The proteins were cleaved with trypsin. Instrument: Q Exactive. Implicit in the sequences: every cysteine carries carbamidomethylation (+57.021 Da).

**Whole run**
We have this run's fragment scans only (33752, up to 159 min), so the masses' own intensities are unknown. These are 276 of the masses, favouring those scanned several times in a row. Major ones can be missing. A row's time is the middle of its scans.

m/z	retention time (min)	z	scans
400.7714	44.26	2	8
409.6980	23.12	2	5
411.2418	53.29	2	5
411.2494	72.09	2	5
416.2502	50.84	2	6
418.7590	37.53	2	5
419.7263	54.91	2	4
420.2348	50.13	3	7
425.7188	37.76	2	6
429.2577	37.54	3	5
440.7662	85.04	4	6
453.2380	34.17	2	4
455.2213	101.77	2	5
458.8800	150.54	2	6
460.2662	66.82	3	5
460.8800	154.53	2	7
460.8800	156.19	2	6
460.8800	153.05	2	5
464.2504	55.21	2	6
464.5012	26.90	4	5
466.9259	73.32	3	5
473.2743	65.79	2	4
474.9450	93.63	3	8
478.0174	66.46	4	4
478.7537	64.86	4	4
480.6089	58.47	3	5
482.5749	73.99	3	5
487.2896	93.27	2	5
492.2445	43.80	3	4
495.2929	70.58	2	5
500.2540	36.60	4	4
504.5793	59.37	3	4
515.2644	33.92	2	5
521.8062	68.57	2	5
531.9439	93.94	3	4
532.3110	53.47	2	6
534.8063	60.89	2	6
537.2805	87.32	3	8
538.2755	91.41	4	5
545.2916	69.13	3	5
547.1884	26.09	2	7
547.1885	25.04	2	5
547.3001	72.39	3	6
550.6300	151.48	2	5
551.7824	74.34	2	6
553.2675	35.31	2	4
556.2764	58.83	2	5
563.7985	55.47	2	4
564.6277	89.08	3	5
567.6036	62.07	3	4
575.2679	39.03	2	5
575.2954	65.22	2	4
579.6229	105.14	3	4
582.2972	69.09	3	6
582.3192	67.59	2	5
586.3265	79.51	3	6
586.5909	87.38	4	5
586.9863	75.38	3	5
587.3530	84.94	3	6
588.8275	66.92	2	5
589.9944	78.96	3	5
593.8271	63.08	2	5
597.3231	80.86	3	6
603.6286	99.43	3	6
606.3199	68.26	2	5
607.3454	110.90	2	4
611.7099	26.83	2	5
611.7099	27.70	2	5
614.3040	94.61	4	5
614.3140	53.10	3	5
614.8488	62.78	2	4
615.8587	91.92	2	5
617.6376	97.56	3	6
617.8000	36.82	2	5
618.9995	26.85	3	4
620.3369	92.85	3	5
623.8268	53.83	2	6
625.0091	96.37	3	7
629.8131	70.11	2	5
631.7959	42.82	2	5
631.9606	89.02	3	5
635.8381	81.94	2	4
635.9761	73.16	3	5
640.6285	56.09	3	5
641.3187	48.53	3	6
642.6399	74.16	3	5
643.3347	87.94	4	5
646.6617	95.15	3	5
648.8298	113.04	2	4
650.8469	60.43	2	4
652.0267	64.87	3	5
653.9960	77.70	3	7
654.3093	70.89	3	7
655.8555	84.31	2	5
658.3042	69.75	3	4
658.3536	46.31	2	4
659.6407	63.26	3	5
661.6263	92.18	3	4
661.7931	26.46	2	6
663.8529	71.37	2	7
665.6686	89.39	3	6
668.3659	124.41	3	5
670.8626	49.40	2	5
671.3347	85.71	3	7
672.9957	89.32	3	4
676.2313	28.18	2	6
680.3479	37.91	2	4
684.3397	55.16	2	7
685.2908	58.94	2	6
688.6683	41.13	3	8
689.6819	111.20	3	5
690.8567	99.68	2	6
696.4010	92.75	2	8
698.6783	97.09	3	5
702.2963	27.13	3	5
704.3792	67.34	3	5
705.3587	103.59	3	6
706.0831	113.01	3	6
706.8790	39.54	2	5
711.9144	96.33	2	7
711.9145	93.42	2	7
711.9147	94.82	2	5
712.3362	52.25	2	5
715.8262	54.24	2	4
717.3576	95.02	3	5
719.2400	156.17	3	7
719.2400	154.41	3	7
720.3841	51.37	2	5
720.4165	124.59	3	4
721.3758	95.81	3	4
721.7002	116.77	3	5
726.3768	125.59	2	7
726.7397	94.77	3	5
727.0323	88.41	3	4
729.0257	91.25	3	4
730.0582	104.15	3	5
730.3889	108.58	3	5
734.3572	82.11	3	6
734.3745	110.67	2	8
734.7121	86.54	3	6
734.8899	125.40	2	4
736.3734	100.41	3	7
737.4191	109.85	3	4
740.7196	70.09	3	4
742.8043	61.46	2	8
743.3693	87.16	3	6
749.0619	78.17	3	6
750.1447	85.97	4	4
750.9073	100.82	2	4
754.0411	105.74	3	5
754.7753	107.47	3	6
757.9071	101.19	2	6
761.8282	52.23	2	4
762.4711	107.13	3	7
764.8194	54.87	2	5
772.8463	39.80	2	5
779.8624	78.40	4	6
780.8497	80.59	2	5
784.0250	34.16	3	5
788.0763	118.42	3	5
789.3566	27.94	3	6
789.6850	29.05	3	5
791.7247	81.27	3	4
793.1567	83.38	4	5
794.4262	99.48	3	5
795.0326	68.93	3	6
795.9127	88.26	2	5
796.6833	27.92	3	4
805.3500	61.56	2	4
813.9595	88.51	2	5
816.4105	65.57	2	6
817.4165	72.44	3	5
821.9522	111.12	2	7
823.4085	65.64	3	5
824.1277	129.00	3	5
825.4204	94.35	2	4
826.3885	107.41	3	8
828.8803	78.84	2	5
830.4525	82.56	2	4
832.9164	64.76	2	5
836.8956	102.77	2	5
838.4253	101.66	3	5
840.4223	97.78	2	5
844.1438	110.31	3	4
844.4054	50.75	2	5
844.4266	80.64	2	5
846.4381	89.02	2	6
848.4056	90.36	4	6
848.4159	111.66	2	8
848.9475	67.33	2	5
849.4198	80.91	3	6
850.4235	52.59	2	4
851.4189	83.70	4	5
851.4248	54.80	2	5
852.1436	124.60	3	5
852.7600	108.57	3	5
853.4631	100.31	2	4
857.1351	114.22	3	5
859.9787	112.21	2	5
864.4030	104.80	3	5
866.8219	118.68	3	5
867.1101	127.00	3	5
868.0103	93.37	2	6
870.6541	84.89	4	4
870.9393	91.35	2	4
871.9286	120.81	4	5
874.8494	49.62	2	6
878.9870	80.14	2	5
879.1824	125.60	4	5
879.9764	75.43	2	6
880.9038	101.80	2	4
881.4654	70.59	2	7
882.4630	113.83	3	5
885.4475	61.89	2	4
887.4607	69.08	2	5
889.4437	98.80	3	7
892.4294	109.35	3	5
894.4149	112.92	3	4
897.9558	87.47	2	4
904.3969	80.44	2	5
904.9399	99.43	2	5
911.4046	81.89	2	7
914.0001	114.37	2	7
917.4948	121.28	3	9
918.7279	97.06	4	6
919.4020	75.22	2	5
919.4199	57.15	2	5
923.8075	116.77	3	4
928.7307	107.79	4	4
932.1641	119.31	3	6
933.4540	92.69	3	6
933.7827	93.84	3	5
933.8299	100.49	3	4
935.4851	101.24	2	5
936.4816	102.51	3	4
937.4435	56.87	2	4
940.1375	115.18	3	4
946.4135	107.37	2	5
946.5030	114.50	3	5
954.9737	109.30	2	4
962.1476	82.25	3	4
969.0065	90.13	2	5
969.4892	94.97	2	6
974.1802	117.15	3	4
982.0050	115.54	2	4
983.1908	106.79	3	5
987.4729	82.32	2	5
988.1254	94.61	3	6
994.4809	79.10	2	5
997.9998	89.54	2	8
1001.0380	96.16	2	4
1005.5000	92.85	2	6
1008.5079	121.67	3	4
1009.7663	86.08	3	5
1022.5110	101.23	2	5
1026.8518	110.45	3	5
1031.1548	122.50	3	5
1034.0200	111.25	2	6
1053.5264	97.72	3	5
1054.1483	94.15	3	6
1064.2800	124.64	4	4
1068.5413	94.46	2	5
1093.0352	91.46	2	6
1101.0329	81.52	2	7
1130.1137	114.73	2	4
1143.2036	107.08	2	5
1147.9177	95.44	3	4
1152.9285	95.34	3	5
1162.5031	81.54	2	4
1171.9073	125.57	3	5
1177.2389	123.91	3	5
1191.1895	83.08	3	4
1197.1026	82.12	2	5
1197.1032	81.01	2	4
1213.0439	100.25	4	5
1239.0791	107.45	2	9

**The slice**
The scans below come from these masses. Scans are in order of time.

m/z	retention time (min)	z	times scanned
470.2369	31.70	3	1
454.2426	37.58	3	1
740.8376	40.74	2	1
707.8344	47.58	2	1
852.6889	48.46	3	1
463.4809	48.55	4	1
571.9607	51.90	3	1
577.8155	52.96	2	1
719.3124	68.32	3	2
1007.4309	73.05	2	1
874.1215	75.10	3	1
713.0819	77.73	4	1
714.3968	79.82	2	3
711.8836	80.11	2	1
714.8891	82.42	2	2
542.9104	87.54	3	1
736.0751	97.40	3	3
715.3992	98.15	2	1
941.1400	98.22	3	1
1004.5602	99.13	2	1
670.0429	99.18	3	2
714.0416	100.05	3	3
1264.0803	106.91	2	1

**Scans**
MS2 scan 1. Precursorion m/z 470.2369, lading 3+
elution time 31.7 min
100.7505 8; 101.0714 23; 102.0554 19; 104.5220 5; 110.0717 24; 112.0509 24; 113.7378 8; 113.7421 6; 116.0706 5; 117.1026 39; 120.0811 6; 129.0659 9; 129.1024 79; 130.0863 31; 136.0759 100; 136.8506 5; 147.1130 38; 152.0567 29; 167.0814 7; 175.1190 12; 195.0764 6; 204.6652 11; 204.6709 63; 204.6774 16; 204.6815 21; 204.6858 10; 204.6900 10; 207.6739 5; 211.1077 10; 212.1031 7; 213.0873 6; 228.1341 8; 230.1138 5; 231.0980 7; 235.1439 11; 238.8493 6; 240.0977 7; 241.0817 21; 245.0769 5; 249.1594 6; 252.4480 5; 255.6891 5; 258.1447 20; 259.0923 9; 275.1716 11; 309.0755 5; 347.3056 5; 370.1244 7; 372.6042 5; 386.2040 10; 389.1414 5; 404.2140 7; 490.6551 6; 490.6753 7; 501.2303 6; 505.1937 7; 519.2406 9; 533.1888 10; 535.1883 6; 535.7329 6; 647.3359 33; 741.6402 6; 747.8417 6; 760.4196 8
Proposed sequence: VQEEYIKDEQK, very high, 99%
Peak labels: y(1) +K (147.1130), y(2) +Q (275.1716), y(3) +E (404.2140), y(4) +D (519.2406), y(5) +K (647.3359), y(6) +I (760.4196), b(2) +VQ (228.1341), y(1)-H2O (129.1024), y(1)-NH3 (130.0863), y(2)-NH3 (258.1447), y(3)-H2O (386.2040), y(4)-H2O (501.2303), b(2)-NH3 (211.1077), immonium Q (101.0714), immonium E (102.0554), immonium Y (136.0759)

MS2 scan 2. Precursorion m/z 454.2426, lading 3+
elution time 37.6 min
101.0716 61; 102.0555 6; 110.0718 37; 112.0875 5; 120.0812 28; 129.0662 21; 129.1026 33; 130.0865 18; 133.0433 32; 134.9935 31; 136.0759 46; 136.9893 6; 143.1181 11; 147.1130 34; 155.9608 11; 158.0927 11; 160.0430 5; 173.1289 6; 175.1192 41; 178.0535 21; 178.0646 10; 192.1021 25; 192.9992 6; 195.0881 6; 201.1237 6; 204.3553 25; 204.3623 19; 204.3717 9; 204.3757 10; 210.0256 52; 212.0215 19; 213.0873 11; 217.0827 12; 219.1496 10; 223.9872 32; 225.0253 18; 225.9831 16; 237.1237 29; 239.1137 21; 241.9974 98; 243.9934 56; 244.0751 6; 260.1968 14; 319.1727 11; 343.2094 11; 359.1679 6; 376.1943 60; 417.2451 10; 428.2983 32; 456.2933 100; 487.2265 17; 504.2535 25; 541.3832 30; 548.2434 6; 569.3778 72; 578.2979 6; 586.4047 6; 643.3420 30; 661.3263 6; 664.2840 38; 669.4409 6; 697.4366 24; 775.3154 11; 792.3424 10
Proposed sequence: RVSLLQCQGGSR, very high, 99%
Peak labels: y(1) +R (175.1192), y(3) +GS (319.1727), y(4) +G (376.1943), y(5) +Q (504.2535), y(6) +C (664.2840), y(7) +Q (792.3424), b(3) +RVS (343.2094), b(4) +L (456.2933), b(5) +L (569.3778), b(6) +Q (697.4366), y(1)-NH3 (158.0927), y(4)-NH3 (359.1679), y(5)-NH3 (487.2265), y(7)-NH3 (775.3154), a(4) (428.2983), a(5) (541.3832), a(6) (669.4409), immonium Q (101.0716), immonium R-NH3 (112.0875), immonium C(cam) (133.0433)

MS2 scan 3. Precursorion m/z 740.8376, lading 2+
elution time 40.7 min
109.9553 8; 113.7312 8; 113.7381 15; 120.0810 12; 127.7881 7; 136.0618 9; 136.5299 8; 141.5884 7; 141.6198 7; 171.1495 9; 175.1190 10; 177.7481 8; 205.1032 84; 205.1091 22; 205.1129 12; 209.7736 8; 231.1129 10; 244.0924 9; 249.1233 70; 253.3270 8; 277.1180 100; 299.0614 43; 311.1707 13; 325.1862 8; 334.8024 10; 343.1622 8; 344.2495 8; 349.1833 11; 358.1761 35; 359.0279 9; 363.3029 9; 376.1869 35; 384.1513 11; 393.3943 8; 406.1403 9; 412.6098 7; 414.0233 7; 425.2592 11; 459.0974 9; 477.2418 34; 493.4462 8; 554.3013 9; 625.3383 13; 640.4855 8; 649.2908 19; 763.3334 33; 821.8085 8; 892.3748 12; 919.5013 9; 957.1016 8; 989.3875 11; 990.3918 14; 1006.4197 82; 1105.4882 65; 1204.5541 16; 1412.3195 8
Proposed sequence: EFVVNENGDQSSR, very high, 99%
Peak labels: y(1) +R (175.1190), y(3) +SS (349.1833), y(4) +Q (477.2418), y(6) +GD (649.2908), y(7) +N (763.3334), y(8) +E (892.3748), y(9) +N (1006.4197), y(10) +V (1105.4882), y(11) +V (1204.5541), b(2) +EF (277.1180), b(3) +V (376.1869), y(9)-NH3 (989.3875), b(3)-H2O (358.1761), a(2) (249.1233), internal-NE (244.0924), internal-VNE (343.1622), immonium F (120.0810), y(9)-NH3 isotope (990.3918)

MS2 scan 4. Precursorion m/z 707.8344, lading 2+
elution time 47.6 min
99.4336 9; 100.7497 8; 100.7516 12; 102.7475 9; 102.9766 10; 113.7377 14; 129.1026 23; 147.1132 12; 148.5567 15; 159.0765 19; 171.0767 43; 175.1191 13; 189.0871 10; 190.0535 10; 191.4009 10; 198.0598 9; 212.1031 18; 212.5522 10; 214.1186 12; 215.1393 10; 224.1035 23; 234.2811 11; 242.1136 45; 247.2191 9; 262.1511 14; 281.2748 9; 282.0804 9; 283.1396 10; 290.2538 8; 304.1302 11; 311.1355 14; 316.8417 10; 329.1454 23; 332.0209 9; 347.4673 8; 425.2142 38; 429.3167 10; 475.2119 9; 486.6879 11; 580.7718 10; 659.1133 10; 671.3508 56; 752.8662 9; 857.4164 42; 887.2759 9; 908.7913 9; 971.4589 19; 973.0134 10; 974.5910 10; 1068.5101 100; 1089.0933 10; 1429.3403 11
Proposed sequence: GTTSPNGEFVYSR, very high, 99%
Peak labels: y(1) +R (175.1191), y(2) +S (262.1511), y(3) +Y (425.2142), y(5) +FV (671.3508), y(7) +GE (857.4164), y(8) +N (971.4589), y(9) +P (1068.5101), b(2) +GT (159.0765), b(3)-H2O (242.1136), b(4)-H2O (329.1454), internal-TS-H2O (171.0767), internal-TS (189.0871), internal-PN (212.1031)

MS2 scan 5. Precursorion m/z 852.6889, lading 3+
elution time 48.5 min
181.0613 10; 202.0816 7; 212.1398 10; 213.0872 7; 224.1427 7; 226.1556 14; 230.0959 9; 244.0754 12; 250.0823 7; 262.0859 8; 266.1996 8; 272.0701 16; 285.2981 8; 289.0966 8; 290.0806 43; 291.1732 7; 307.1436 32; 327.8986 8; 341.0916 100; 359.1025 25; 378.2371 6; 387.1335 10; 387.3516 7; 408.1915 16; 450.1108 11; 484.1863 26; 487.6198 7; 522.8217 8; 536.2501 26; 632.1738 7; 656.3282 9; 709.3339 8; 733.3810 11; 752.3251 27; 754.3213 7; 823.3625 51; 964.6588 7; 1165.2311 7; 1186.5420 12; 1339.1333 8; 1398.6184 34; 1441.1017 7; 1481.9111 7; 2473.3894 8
Proposed sequence: ECCPPCEPKPDYSIASEGATCK, high, 90%
Peak labels: y(2) +CK (307.1436), y(3) +T (408.1915), y(5) +GA (536.2501), y(7) +SE (752.3251), y(8) +A (823.3625), y(11) +YSI (1186.5420), y(13) +PD (1398.6184), b(2) +EC (290.0806), b(3) +C (450.1108), b(2)-H2O (272.0701), a(2) (262.0859), internal-PD (213.0872), internal-PK (226.1556), internal-PCE (387.1335), internal-PPCE (484.1863), internal-PPCEPK (709.3339)

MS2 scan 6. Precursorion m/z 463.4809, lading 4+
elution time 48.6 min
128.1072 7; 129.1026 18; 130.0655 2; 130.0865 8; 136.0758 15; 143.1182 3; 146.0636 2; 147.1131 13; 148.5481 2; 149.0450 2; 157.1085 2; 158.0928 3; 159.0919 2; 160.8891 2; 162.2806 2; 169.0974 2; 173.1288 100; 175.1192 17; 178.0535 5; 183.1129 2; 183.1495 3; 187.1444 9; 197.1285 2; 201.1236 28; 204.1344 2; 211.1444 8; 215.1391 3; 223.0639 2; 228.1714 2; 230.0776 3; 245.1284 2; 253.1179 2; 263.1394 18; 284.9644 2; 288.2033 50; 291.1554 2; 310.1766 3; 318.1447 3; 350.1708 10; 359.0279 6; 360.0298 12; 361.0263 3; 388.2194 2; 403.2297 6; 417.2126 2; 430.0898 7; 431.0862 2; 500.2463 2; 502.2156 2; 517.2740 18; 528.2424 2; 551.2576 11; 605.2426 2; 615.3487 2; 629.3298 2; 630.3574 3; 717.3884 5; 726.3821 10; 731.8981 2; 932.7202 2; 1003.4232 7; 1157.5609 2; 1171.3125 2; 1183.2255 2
Proposed sequence: TVEGSGHHESISINDLR, high, 90%
Peak labels: y(1) +R (175.1192), y(2) +L (288.2033), y(3) +D (403.2297), y(4) +N (517.2740), y(5) +I (630.3574), y(6) +S (717.3884), b(2) +TV (201.1236), y(1)-H2O (157.1085), y(1)-NH3 (158.0928), y(4)-NH3 (500.2463), b(2)-H2O (183.1129), b(10)-H2O (1003.4232), b(10)-H2O^2+ (502.2156), a(2) (173.1288), internal-ND (230.0776)

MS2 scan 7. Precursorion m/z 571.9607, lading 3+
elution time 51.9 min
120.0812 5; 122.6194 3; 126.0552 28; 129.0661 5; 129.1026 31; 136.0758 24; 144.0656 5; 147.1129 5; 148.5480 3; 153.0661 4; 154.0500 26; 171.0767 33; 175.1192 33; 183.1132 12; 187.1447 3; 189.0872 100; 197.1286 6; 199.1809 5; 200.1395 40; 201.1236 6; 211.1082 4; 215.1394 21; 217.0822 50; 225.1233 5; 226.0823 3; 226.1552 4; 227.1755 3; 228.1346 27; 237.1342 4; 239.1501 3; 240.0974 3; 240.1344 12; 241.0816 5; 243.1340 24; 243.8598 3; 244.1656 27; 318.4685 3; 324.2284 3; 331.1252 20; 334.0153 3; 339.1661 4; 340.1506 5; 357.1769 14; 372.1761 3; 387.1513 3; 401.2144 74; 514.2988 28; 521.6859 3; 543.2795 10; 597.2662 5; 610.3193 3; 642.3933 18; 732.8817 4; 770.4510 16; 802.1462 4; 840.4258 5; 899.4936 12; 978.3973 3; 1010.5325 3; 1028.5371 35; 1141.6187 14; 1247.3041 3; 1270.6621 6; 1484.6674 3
Proposed sequence: SENLEIEEQKLPER, very high, 99%
Peak labels: y(1) +R (175.1192), y(3) +PE (401.2144), y(4) +L (514.2988), y(5) +K (642.3933), y(6) +Q (770.4510), y(7) +E (899.4936), y(8) +E (1028.5371), y(9) +I (1141.6187), y(10) +E (1270.6621), b(2) +SE (217.0822), b(3) +N (331.1252), y(8)-H2O (1010.5325), a(2) (189.0872), internal-NL-CO (200.1395), internal-LE-CO (215.1394), internal-LE-H2O (225.1233), internal-NL (228.1346), internal-LE (243.1340), internal-ENL-H2O (339.1661), internal-ENL (357.1769), internal-EIE (372.1761), internal-EEQ (387.1513)

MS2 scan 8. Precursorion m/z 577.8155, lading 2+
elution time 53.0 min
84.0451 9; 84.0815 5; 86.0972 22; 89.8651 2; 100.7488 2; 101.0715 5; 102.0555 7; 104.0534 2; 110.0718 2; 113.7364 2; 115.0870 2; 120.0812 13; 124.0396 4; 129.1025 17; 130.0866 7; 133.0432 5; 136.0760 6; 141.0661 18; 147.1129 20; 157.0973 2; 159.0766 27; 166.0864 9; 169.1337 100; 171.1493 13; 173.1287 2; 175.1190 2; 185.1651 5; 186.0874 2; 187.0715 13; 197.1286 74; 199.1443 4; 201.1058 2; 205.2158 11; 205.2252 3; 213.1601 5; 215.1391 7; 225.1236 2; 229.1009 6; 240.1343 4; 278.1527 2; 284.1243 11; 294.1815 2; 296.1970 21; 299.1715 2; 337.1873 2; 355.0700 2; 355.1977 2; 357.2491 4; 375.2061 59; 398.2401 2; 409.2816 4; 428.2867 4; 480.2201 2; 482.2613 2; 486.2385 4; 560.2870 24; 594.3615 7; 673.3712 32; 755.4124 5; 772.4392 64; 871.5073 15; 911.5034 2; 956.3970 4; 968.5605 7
Proposed sequence: GEPVVLGQPMK, very high, 99%
Peak labels: y(1) +K (147.1129), y(2) +M (278.1527), y(3) +P (375.2061), y(5) +GQ (560.2870), y(6) +L (673.3712), y(6)^2+ (337.1873), y(7) +V (772.4392), y(8) +V (871.5073), y(9) +P (968.5605), b(2) +GE (187.0715), b(3) +P (284.1243), b(5) +VV (482.2613), y(1)-H2O (129.1025), y(1)-NH3 (130.0866), y(4)-NH3 (486.2385), y(7)-NH3 (755.4124), a(2) (159.0766), internal-PV-CO (169.1337), internal-VV-CO (171.1493), internal-VL-CO (185.1651), internal-GQ (186.0874), internal-PV (197.1286), internal-VV (199.1443), internal-PM-CO (201.1058), internal-VL (213.1601), internal-PM (229.1009), internal-PVV (296.1970), internal-LGQ (299.1715), internal-VLGQ (398.2401), internal-PVVL (409.2816), internal-PVVLGQ (594.3615), immonium E-H2O (84.0451), immonium K-NH3 (84.0815), immonium L/I (86.0972), immonium Q (101.0715), immonium E (102.0555), immonium M (104.0534)

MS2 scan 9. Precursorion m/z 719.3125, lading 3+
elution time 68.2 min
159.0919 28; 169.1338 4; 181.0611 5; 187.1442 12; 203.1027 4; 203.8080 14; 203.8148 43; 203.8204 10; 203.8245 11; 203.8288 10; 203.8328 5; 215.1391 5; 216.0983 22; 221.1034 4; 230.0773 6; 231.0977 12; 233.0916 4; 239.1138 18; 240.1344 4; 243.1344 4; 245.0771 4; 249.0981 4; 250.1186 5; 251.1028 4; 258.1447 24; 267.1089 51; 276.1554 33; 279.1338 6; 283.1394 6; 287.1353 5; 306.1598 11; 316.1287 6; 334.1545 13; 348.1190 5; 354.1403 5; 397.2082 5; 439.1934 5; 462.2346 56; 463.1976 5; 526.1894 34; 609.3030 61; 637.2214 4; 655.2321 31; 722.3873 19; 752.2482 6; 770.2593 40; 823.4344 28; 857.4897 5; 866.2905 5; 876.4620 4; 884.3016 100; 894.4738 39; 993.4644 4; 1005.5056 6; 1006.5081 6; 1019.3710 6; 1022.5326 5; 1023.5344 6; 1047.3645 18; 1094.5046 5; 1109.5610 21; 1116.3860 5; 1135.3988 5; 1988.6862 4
Proposed sequence: HESGDEDNYSQATIFWEK, very high, 99%
Peak labels: y(2) +EK (276.1554), y(3) +W (462.2346), y(4) +F (609.3030), y(5) +I (722.3873), y(6) +T (823.4344), y(7) +A (894.4738), y(8) +Q (1022.5326), y(9) +S (1109.5610), b(2) +HE (267.1089), b(3) +S (354.1403), b(5) +GD (526.1894), b(6) +E (655.2321), b(7) +D (770.2593), b(8) +N (884.3016), b(9) +Y (1047.3645), y(2)-H2O (258.1447), y(7)-H2O (876.4620), y(8)-NH3 (1005.5056), b(2)-H2O (249.0981), b(6)-H2O (637.2214), b(7)-H2O (752.2482), b(8)-H2O (866.2905), b(10)-H2O (1116.3860), a(2) (239.1138), a(9) (1019.3710), internal-TI-CO (187.1442), internal-TI (215.1391), internal-SQ (216.0983), internal-DN (230.0773), internal-YS-H2O (233.0916), internal-DE (245.0771), internal-YS (251.1028), internal-SQA (287.1353), internal-FW-CO (306.1598), internal-WE (316.1287), internal-FW (334.1545), internal-FWE (463.1976), immonium W (159.0919), y(8)-NH3 isotope (1006.5081), y(8) isotope (1023.5344)

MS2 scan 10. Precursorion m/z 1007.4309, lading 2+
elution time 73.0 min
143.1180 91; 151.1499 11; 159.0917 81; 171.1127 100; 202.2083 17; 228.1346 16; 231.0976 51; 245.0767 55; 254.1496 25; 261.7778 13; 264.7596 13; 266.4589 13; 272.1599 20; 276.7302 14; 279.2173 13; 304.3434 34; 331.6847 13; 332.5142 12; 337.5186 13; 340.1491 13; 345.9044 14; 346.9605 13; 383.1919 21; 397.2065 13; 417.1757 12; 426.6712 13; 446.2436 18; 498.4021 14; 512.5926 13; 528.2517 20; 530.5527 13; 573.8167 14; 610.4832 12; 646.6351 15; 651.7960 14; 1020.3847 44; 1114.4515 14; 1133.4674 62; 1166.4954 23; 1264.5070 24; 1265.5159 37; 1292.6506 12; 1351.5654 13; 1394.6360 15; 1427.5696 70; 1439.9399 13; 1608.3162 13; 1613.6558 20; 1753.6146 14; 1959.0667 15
Proposed sequence: AVTEWYMLRDEQNDED, very high, 99%
Peak labels: y(8) (1020.3847), y(9) +L (1133.4674), y(10) +M (1264.5070), y(11) +Y (1427.5696), y(12) +W (1613.6558), b(2) +AV (171.1127), b(3) +T (272.1599), b(11) (1394.6360), y(2)-H2O (245.0767), b(3)-H2O (254.1496), b(4)-H2O (383.1919), a(2) (143.1180), internal-TE (231.0976), internal-TEW (417.1757), immonium W (159.0917), y(10) isotope (1265.5159)

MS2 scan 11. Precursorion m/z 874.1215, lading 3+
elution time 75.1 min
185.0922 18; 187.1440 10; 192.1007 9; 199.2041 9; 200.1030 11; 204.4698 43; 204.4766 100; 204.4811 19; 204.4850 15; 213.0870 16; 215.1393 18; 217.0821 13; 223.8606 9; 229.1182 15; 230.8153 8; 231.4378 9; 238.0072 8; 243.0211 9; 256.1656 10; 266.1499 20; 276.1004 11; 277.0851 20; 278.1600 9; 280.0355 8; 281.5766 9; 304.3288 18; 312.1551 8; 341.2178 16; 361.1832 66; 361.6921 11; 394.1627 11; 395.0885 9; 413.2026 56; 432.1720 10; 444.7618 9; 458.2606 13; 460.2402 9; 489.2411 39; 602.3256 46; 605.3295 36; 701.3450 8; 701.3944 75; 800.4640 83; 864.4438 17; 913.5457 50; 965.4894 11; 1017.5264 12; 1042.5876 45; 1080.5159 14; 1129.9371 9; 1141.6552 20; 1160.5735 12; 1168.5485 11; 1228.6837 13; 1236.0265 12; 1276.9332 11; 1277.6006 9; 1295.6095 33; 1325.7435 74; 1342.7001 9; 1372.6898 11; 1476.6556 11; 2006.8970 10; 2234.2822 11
Proposed sequence: KTEVFSTATDSQPSVEIVVLQGER, very high, 99%
Peak labels: y(3) +GER (361.1832), y(4) +Q (489.2411), y(5) +L (602.3256), y(6) +V (701.3944), y(7) +V (800.4640), y(8) +I (913.5457), y(9) +E (1042.5876), y(10) +V (1141.6552), y(11) +S (1228.6837), y(12) +P (1325.7435), b(4) (458.2606), b(5) +F (605.3295), b(8) +STA (864.4438), b(9) +T (965.4894), b(10) +D (1080.5159), b(12) +SQ (1295.6095), b(12)-H2O (1277.6006), internal-PS (185.0922), internal-TD (217.0821), internal-EV (229.1182), internal-VLQ (341.2178), internal-PSVE (413.2026), internal-TDSQ (432.1720)

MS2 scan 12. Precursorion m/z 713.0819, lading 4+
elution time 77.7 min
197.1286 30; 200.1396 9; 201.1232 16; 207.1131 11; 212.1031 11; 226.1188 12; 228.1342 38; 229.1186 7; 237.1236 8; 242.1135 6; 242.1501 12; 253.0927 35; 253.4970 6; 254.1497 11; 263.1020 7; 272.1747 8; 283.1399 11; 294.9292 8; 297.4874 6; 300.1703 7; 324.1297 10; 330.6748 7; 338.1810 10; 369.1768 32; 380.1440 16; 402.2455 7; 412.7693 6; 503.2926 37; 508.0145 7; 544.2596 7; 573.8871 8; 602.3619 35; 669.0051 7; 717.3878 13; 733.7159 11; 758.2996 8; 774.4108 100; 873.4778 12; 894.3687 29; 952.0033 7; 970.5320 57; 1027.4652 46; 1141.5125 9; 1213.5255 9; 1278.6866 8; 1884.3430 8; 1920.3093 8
Proposed sequence: DHATFHEFEVEGTTYDPVGDVTLGGR, high, 90%
Peak labels: y(4) (402.2455), y(5) +T (503.2926), y(6) +V (602.3619), y(7) +D (717.3878), y(8) +G (774.4108), y(9) +V (873.4778), y(10) +P (970.5320), b(2) +DH (253.0927), b(3) +A (324.1297), b(10) (1213.5255), internal-PV (197.1286), internal-VT (201.1232), internal-LGG (228.1342), internal-EV (229.1186), internal-PVG (254.1497), internal-DPVG (369.1768), internal-TYD (380.1440)

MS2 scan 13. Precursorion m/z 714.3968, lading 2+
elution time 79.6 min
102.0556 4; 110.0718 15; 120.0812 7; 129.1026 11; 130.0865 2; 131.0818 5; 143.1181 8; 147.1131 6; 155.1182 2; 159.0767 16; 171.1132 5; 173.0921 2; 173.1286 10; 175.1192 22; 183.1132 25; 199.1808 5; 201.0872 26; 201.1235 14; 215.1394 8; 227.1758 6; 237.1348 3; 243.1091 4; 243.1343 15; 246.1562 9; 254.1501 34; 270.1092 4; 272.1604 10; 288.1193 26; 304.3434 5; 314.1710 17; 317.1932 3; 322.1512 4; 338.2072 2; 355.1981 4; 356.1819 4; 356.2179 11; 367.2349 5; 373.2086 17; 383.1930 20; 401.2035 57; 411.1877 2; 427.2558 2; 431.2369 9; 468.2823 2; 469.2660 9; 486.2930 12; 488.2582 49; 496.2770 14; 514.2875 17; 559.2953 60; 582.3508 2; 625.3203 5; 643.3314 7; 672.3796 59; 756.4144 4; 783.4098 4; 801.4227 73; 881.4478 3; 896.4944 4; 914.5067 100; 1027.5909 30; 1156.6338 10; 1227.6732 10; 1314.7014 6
Proposed sequence: ISAEIEQALQVAR, moderate, 75%
Peak labels: y(1) +R (175.1192), y(2) +A (246.1562), y(8) (914.5067), y(9) +I (1027.5909), y(10) +E (1156.6338), y(11) +A (1227.6732), y(12) +S (1314.7014), b(2) +IS (201.1235), b(3) +A (272.1604), b(4) +E (401.2035), b(5) +I (514.2875), b(6) +E (643.3314), y(8)-H2O (896.4944), b(2)-H2O (183.1132), b(3)-H2O (254.1501), b(4)-H2O (383.1930), b(5)-H2O (496.2770), b(6)-H2O (625.3203), a(2) (173.1286), a(4) (373.2086), a(5) (486.2930), internal-SA-CO (131.0818), internal-VA-CO (143.1181), internal-SA (159.0767), internal-VA (171.1132), internal-AE-CO (173.0921), internal-AE (201.0872), internal-EI-CO (215.1394), internal-EI (243.1343), internal-SAE-H2O (270.1092), internal-SAE (288.1193), internal-AEI (314.1710), immonium E (102.0556)

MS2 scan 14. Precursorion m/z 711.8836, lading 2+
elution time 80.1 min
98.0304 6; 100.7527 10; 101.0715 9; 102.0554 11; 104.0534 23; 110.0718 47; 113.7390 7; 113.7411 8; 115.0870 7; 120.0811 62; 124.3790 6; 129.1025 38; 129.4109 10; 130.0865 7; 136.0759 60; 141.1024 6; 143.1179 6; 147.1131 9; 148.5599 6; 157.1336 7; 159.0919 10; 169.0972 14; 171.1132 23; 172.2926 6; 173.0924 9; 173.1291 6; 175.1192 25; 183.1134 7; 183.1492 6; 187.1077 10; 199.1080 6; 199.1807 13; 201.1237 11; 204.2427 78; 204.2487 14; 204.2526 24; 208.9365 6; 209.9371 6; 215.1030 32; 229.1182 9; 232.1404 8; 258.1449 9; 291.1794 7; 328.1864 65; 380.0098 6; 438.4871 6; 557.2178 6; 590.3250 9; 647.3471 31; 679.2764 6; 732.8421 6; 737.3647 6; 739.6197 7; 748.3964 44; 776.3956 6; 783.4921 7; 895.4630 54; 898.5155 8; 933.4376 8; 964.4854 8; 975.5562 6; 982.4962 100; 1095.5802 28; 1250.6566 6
Proposed sequence: VDLLSFTGSTAVGR, very high, 99%
Peak labels: y(1) +R (175.1192), y(2) +G (232.1404), y(6) (590.3250), y(7) +G (647.3471), y(8) +T (748.3964), y(9) +F (895.4630), y(10) +S (982.4962), y(11) +L (1095.5802), b(2) +VD (215.1030), b(3) +L (328.1864), y(10)-H2O (964.4854), a(2) (187.1077), internal-AV-CO (143.1179), internal-AV (171.1132), internal-TA (173.0924), internal-LS-CO (173.1291), internal-LS-H2O (183.1134), internal-LS (201.1237), internal-DL (229.1182), immonium F (120.0811)

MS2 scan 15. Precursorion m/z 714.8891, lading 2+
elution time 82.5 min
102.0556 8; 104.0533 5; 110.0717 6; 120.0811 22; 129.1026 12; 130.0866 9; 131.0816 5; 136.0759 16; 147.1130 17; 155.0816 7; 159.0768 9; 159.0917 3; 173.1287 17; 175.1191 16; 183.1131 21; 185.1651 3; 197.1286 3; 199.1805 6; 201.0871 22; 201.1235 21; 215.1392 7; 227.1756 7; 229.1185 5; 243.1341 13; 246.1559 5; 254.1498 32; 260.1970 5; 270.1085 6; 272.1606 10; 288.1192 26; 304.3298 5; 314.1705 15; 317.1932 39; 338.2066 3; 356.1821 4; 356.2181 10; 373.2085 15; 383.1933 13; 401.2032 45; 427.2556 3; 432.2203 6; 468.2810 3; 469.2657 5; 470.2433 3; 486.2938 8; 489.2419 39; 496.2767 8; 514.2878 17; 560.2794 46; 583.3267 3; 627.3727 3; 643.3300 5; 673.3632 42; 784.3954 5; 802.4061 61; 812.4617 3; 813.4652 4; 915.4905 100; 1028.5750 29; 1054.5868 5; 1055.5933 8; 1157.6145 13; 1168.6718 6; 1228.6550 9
Proposed sequence: ISAEIEQ[Deamidated]ALQVAR, moderate, 70%
Peak labels: y(1) +R (175.1191), y(2) +A (246.1559), y(8) (915.4905), y(9) +I (1028.5750), y(10) +E (1157.6145), y(11) +A (1228.6550), b(2) +IS (201.1235), b(3) +A (272.1606), b(4) +E (401.2032), b(5) +I (514.2878), b(6) +E (643.3300), b(2)-H2O (183.1131), b(3)-H2O (254.1498), b(4)-H2O (383.1933), b(5)-H2O (496.2767), a(2) (173.1287), a(4) (373.2085), a(5) (486.2938), internal-SAE-H2O (270.1085), internal-SAE (288.1192), internal-AEI (314.1705), immonium E (102.0556)

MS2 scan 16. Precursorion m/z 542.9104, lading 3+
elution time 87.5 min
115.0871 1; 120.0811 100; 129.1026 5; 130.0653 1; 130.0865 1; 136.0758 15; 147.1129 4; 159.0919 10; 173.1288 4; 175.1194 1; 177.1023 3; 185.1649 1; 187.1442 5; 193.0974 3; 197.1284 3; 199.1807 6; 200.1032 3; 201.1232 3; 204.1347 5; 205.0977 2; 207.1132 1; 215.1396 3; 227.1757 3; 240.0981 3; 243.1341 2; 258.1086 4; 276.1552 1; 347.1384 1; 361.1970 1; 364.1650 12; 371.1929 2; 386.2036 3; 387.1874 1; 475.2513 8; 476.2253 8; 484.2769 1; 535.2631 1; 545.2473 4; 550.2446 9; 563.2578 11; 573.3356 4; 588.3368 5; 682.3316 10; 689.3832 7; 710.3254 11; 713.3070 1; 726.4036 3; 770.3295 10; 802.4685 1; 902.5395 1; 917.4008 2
Proposed sequence: RGFDSFFGYWCGK, very high, 99%
Peak labels: y(1) +K (147.1129), y(2) +G (204.1347), y(3) +C (364.1650), y(4) +W (550.2446), y(5) +Y (713.3070), y(6) +G (770.3295), y(7) +F (917.4008), b(3) +RGF (361.1970), b(4) +D (476.2253), b(5) +S (563.2578), b(6) +F (710.3254), y(1)-H2O (129.1026), y(1)-NH3 (130.0865), y(3)-NH3 (347.1384), b(5)-H2O (545.2473), a(5) (535.2631), a(6) (682.3316), internal-GF-CO (177.1023), internal-GF (205.0977), immonium F (120.0811), immonium Y (136.0758), immonium W (159.0919)
Looks chimeric with: LLEQIEVLTLAQEK (3+), giving b(2) (227.1757), y(2) (276.1552), y(4) (475.2513), b(4) (484.2769), y(5) (588.3368), y(6) (689.3832), b(6) (726.4036), y(7) (802.4685)

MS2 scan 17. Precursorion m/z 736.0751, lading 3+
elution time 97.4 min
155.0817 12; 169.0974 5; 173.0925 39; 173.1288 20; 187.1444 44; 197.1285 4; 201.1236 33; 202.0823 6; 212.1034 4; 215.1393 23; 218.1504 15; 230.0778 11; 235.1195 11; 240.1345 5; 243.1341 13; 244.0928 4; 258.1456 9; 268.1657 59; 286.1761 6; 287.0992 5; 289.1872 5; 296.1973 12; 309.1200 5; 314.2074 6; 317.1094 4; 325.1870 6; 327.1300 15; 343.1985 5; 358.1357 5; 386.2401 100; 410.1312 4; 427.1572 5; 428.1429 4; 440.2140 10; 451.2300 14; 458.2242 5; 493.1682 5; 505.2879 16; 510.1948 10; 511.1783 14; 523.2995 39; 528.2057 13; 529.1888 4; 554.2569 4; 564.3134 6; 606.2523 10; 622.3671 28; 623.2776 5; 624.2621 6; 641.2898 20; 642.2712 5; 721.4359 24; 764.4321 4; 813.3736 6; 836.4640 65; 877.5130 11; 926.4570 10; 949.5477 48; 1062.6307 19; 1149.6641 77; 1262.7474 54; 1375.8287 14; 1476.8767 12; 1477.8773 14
Proposed sequence: ATISNDGATIISLLDVVHPAAK, very high, 99%
Peak labels: y(2) +AK (218.1504), y(3) +A (289.1872), y(4) +P (386.2401), y(5) +H (523.2995), y(6) +V (622.3671), y(7) +V (721.4359), y(8) +D (836.4640), y(9) +L (949.5477), y(10) +L (1062.6307), y(11) +S (1149.6641), y(12) +I (1262.7474), y(13) +I (1375.8287), y(14) +T (1476.8767), b(2) +AT (173.0925), b(3) +I (286.1761), y(2)-NH3 (201.1236), b(2)-H2O (155.0817), b(3)-H2O (268.1657), b(7)-H2O (641.2898), b(7)-NH3 (642.2712), b(9)-H2O (813.3736), b(10)-H2O (926.4570), internal-PA (169.0974), internal-TI-CO (187.1444), internal-TI-H2O (197.1285), internal-SN (202.0823), internal-TI (215.1393), internal-ND (230.0778), internal-HP (235.1195), internal-PAA (240.1345), internal-DGA (244.0928), internal-NDG (287.0992), internal-IIS-H2O (296.1973), internal-IIS (314.2074), internal-SND (317.1094), internal-GATI (343.1985), internal-NDGA (358.1357), internal-DVVH (451.2300), y(14) isotope (1477.8773)

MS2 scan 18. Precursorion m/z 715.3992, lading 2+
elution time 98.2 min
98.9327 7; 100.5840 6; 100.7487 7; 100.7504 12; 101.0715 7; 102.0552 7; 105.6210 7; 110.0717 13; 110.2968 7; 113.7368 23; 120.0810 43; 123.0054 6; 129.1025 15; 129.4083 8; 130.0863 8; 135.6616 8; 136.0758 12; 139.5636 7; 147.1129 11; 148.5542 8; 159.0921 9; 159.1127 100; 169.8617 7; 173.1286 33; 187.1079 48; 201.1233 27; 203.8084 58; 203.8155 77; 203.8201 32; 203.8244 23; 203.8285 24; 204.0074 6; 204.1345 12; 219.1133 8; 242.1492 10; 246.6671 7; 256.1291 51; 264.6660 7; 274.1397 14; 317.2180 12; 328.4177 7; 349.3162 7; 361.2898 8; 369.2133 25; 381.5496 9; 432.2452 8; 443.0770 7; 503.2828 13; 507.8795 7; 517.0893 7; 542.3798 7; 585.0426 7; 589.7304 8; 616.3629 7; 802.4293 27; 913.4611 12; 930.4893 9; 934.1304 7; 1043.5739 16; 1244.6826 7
Proposed sequence: SVSLLQDAIADLGK, very high, 99%
Peak labels: y(1) +K (147.1129), y(2) +G (204.1345), y(3) +L (317.2180), y(4) +D (432.2452), y(5) +A (503.2828), y(6) +I (616.3629), y(8) +DA (802.4293), y(9) +Q (930.4893), y(10) +L (1043.5739), b(2) +SV (187.1079), b(3) +S (274.1397), y(1)-H2O (129.1025), y(1)-NH3 (130.0863), y(9)-NH3 (913.4611), b(3)-H2O (256.1291), b(4)-H2O (369.2133), a(2) (159.1127), immonium Q (101.0715)

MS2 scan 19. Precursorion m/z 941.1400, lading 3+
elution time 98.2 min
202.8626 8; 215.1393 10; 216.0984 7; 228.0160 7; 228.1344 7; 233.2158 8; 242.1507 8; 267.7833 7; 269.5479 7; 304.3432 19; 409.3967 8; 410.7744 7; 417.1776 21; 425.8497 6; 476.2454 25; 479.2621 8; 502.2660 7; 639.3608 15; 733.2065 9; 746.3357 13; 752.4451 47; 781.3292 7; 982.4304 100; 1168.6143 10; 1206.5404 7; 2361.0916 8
Proposed sequence: VLHAAFIPFGDITDVQIPMDYSNQK via the M+2 peak, low, 50% / VLHAAFIPFGDITDVQ[Deamidated]IPMDYSNQK via the M+1 peak, very low, 10%
A deamidated peptide is hard to tell from a heavier isotope of the unmodified one.
Peak labels for the first candidate: y(4) (476.2454), y(8) (982.4304), b(6) (639.3608), b(7) +I (752.4451), b(11) (1168.6143), y(10)-NH3 (1206.5404), internal-IT (215.1393), internal-VQ (228.1344), internal-QI (242.1507), internal-PFGD (417.1776)

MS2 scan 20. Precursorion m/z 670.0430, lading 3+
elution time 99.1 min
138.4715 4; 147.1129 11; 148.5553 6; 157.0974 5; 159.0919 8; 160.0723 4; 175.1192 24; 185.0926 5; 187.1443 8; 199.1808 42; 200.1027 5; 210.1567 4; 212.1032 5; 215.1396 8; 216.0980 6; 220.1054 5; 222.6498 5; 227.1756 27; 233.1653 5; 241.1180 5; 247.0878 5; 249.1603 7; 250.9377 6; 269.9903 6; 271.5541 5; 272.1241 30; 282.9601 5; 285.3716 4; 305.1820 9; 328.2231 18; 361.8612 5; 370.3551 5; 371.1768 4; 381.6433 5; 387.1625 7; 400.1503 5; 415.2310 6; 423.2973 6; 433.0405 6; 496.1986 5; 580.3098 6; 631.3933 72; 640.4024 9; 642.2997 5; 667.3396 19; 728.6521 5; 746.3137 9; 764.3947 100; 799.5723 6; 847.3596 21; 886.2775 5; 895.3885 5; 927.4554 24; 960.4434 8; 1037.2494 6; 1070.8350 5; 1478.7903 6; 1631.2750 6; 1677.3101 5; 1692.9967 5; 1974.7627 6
Proposed sequence: LITIAQLSQLYPSFQSAK, very high, 99%
Peak labels: y(1) +K (147.1129), y(3) +SA (305.1820), y(5) +FQ (580.3098), y(6) +S (667.3396), y(7) +P (764.3947), y(8) +Y (927.4554), b(2) +LI (227.1756), b(3) +T (328.2231), b(6) +IAQ (640.4024), y(4)-H2O (415.2310), b(4)-H2O (423.2973), a(2) (199.1808), internal-PS-CO (157.0974), internal-PS (185.0926), internal-IT-CO (187.1443), internal-AQ (200.1027), internal-IT (215.1396), internal-SQ (216.0980)

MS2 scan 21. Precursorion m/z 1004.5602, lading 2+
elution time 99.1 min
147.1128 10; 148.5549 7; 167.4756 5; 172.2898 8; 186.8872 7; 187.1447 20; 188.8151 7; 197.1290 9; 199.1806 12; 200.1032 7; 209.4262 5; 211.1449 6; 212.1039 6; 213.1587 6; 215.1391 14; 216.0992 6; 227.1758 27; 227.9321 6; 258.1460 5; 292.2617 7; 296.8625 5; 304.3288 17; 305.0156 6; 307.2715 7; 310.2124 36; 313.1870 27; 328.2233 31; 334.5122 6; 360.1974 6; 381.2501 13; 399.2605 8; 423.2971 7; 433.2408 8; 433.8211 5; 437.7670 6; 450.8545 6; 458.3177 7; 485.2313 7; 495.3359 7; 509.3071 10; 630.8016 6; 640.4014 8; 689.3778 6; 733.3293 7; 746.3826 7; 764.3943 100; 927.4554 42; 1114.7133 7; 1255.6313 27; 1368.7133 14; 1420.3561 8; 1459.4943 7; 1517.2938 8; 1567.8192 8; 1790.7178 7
Same neutral mass as scan 20, at another charge and at about the same time. Recurring here: that scan's b(2), b(3), b(6), y(1), y(7) and y(8).
Proposed sequence: LITIAQLSQLYPSFQSAK, very high, 99%
Peak labels: y(1) +K (147.1128), y(4) +QSA (433.2408), y(7) +PSF (764.3943), y(8) +Y (927.4554), y(11) +SQL (1255.6313), y(12) +L (1368.7133), y(14) +AQ (1567.8192), b(2) +LI (227.1758), b(3) +T (328.2233), b(6) +IAQ (640.4014), y(7)-H2O (746.3826), b(3)-H2O (310.2124), b(4)-H2O (423.2971), a(2) (199.1806), internal-IT-CO (187.1447), internal-IT-H2O (197.1290), internal-AQ (200.1032), internal-IT (215.1391), internal-SQ (216.0992), internal-IAQ (313.1870), internal-ITIA (399.2605)

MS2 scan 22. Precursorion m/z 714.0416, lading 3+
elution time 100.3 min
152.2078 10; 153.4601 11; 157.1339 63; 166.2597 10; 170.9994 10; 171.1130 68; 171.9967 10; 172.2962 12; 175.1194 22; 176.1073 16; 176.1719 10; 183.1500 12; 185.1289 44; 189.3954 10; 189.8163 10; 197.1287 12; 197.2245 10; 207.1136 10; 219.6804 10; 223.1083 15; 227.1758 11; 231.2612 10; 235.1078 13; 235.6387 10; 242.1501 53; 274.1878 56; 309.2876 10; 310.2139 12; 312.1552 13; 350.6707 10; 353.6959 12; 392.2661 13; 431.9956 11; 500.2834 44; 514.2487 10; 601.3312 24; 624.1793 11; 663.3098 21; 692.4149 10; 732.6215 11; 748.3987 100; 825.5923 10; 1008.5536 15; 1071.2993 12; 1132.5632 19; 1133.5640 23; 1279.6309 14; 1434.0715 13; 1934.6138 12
Proposed sequence: GLALDPAHEIDFIFTPEVR, very high, 99%
Peak labels: y(1) +R (175.1194), y(2) +V (274.1878), y(4) +PE (500.2834), y(5) +T (601.3312), y(6) +F (748.3987), y(8) +FI (1008.5536), b(2) +GL (171.1130), b(3) +A (242.1501), b(11) (1132.5632), b(12) +F (1279.6309), internal-LA-CO (157.1339), internal-LA (185.1289), internal-PAHEID (663.3098), b(11) isotope (1133.5640)

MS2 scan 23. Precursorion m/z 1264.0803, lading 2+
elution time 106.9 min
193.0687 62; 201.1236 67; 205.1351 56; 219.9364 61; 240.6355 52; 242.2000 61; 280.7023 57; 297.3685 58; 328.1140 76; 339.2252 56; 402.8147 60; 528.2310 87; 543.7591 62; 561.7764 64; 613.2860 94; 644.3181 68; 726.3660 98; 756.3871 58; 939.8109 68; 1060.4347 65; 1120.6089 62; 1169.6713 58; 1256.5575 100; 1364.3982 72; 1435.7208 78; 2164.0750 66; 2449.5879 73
Proposed sequence: no peptide assigned

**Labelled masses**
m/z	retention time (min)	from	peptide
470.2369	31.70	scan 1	VQEEYIKDEQK
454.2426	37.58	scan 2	RVSLLQCQGGSR
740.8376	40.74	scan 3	EFVVNENGDQSSR
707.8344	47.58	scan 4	GTTSPNGEFVYSR
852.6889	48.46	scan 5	ECCPPCEPKPDYSIASEGATCK
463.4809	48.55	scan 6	TVEGSGHHESISINDLR
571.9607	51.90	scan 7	SENLEIEEQKLPER
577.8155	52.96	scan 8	GEPVVLGQPMK
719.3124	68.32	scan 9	HESGDEDNYSQATIFWEK
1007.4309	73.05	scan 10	AVTEWYMLRDEQNDED
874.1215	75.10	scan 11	KTEVFSTATDSQPSVEIVVLQGER
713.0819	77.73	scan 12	DHATFHEFEVEGTTYDPVGDVTLGGR
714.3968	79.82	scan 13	ISAEIEQALQVAR (uncertain)
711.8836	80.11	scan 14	VDLLSFTGSTAVGR
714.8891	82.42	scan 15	ISAEIEQ[Deamidated]ALQVAR (uncertain)
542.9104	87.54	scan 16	RGFDSFFGYWCGK
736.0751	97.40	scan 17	ATISNDGATIISLLDVVHPAAK
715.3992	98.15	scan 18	SVSLLQDAIADLGK
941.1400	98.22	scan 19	VLHAAFIPFGDITDVQIPMDYSNQK via the M+2 peak (only a guess)
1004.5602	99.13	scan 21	LITIAQLSQLYPSFQSAK
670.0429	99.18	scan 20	LITIAQLSQLYPSFQSAK
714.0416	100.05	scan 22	GLALDPAHEIDFIFTPEVR
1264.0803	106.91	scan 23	not assigned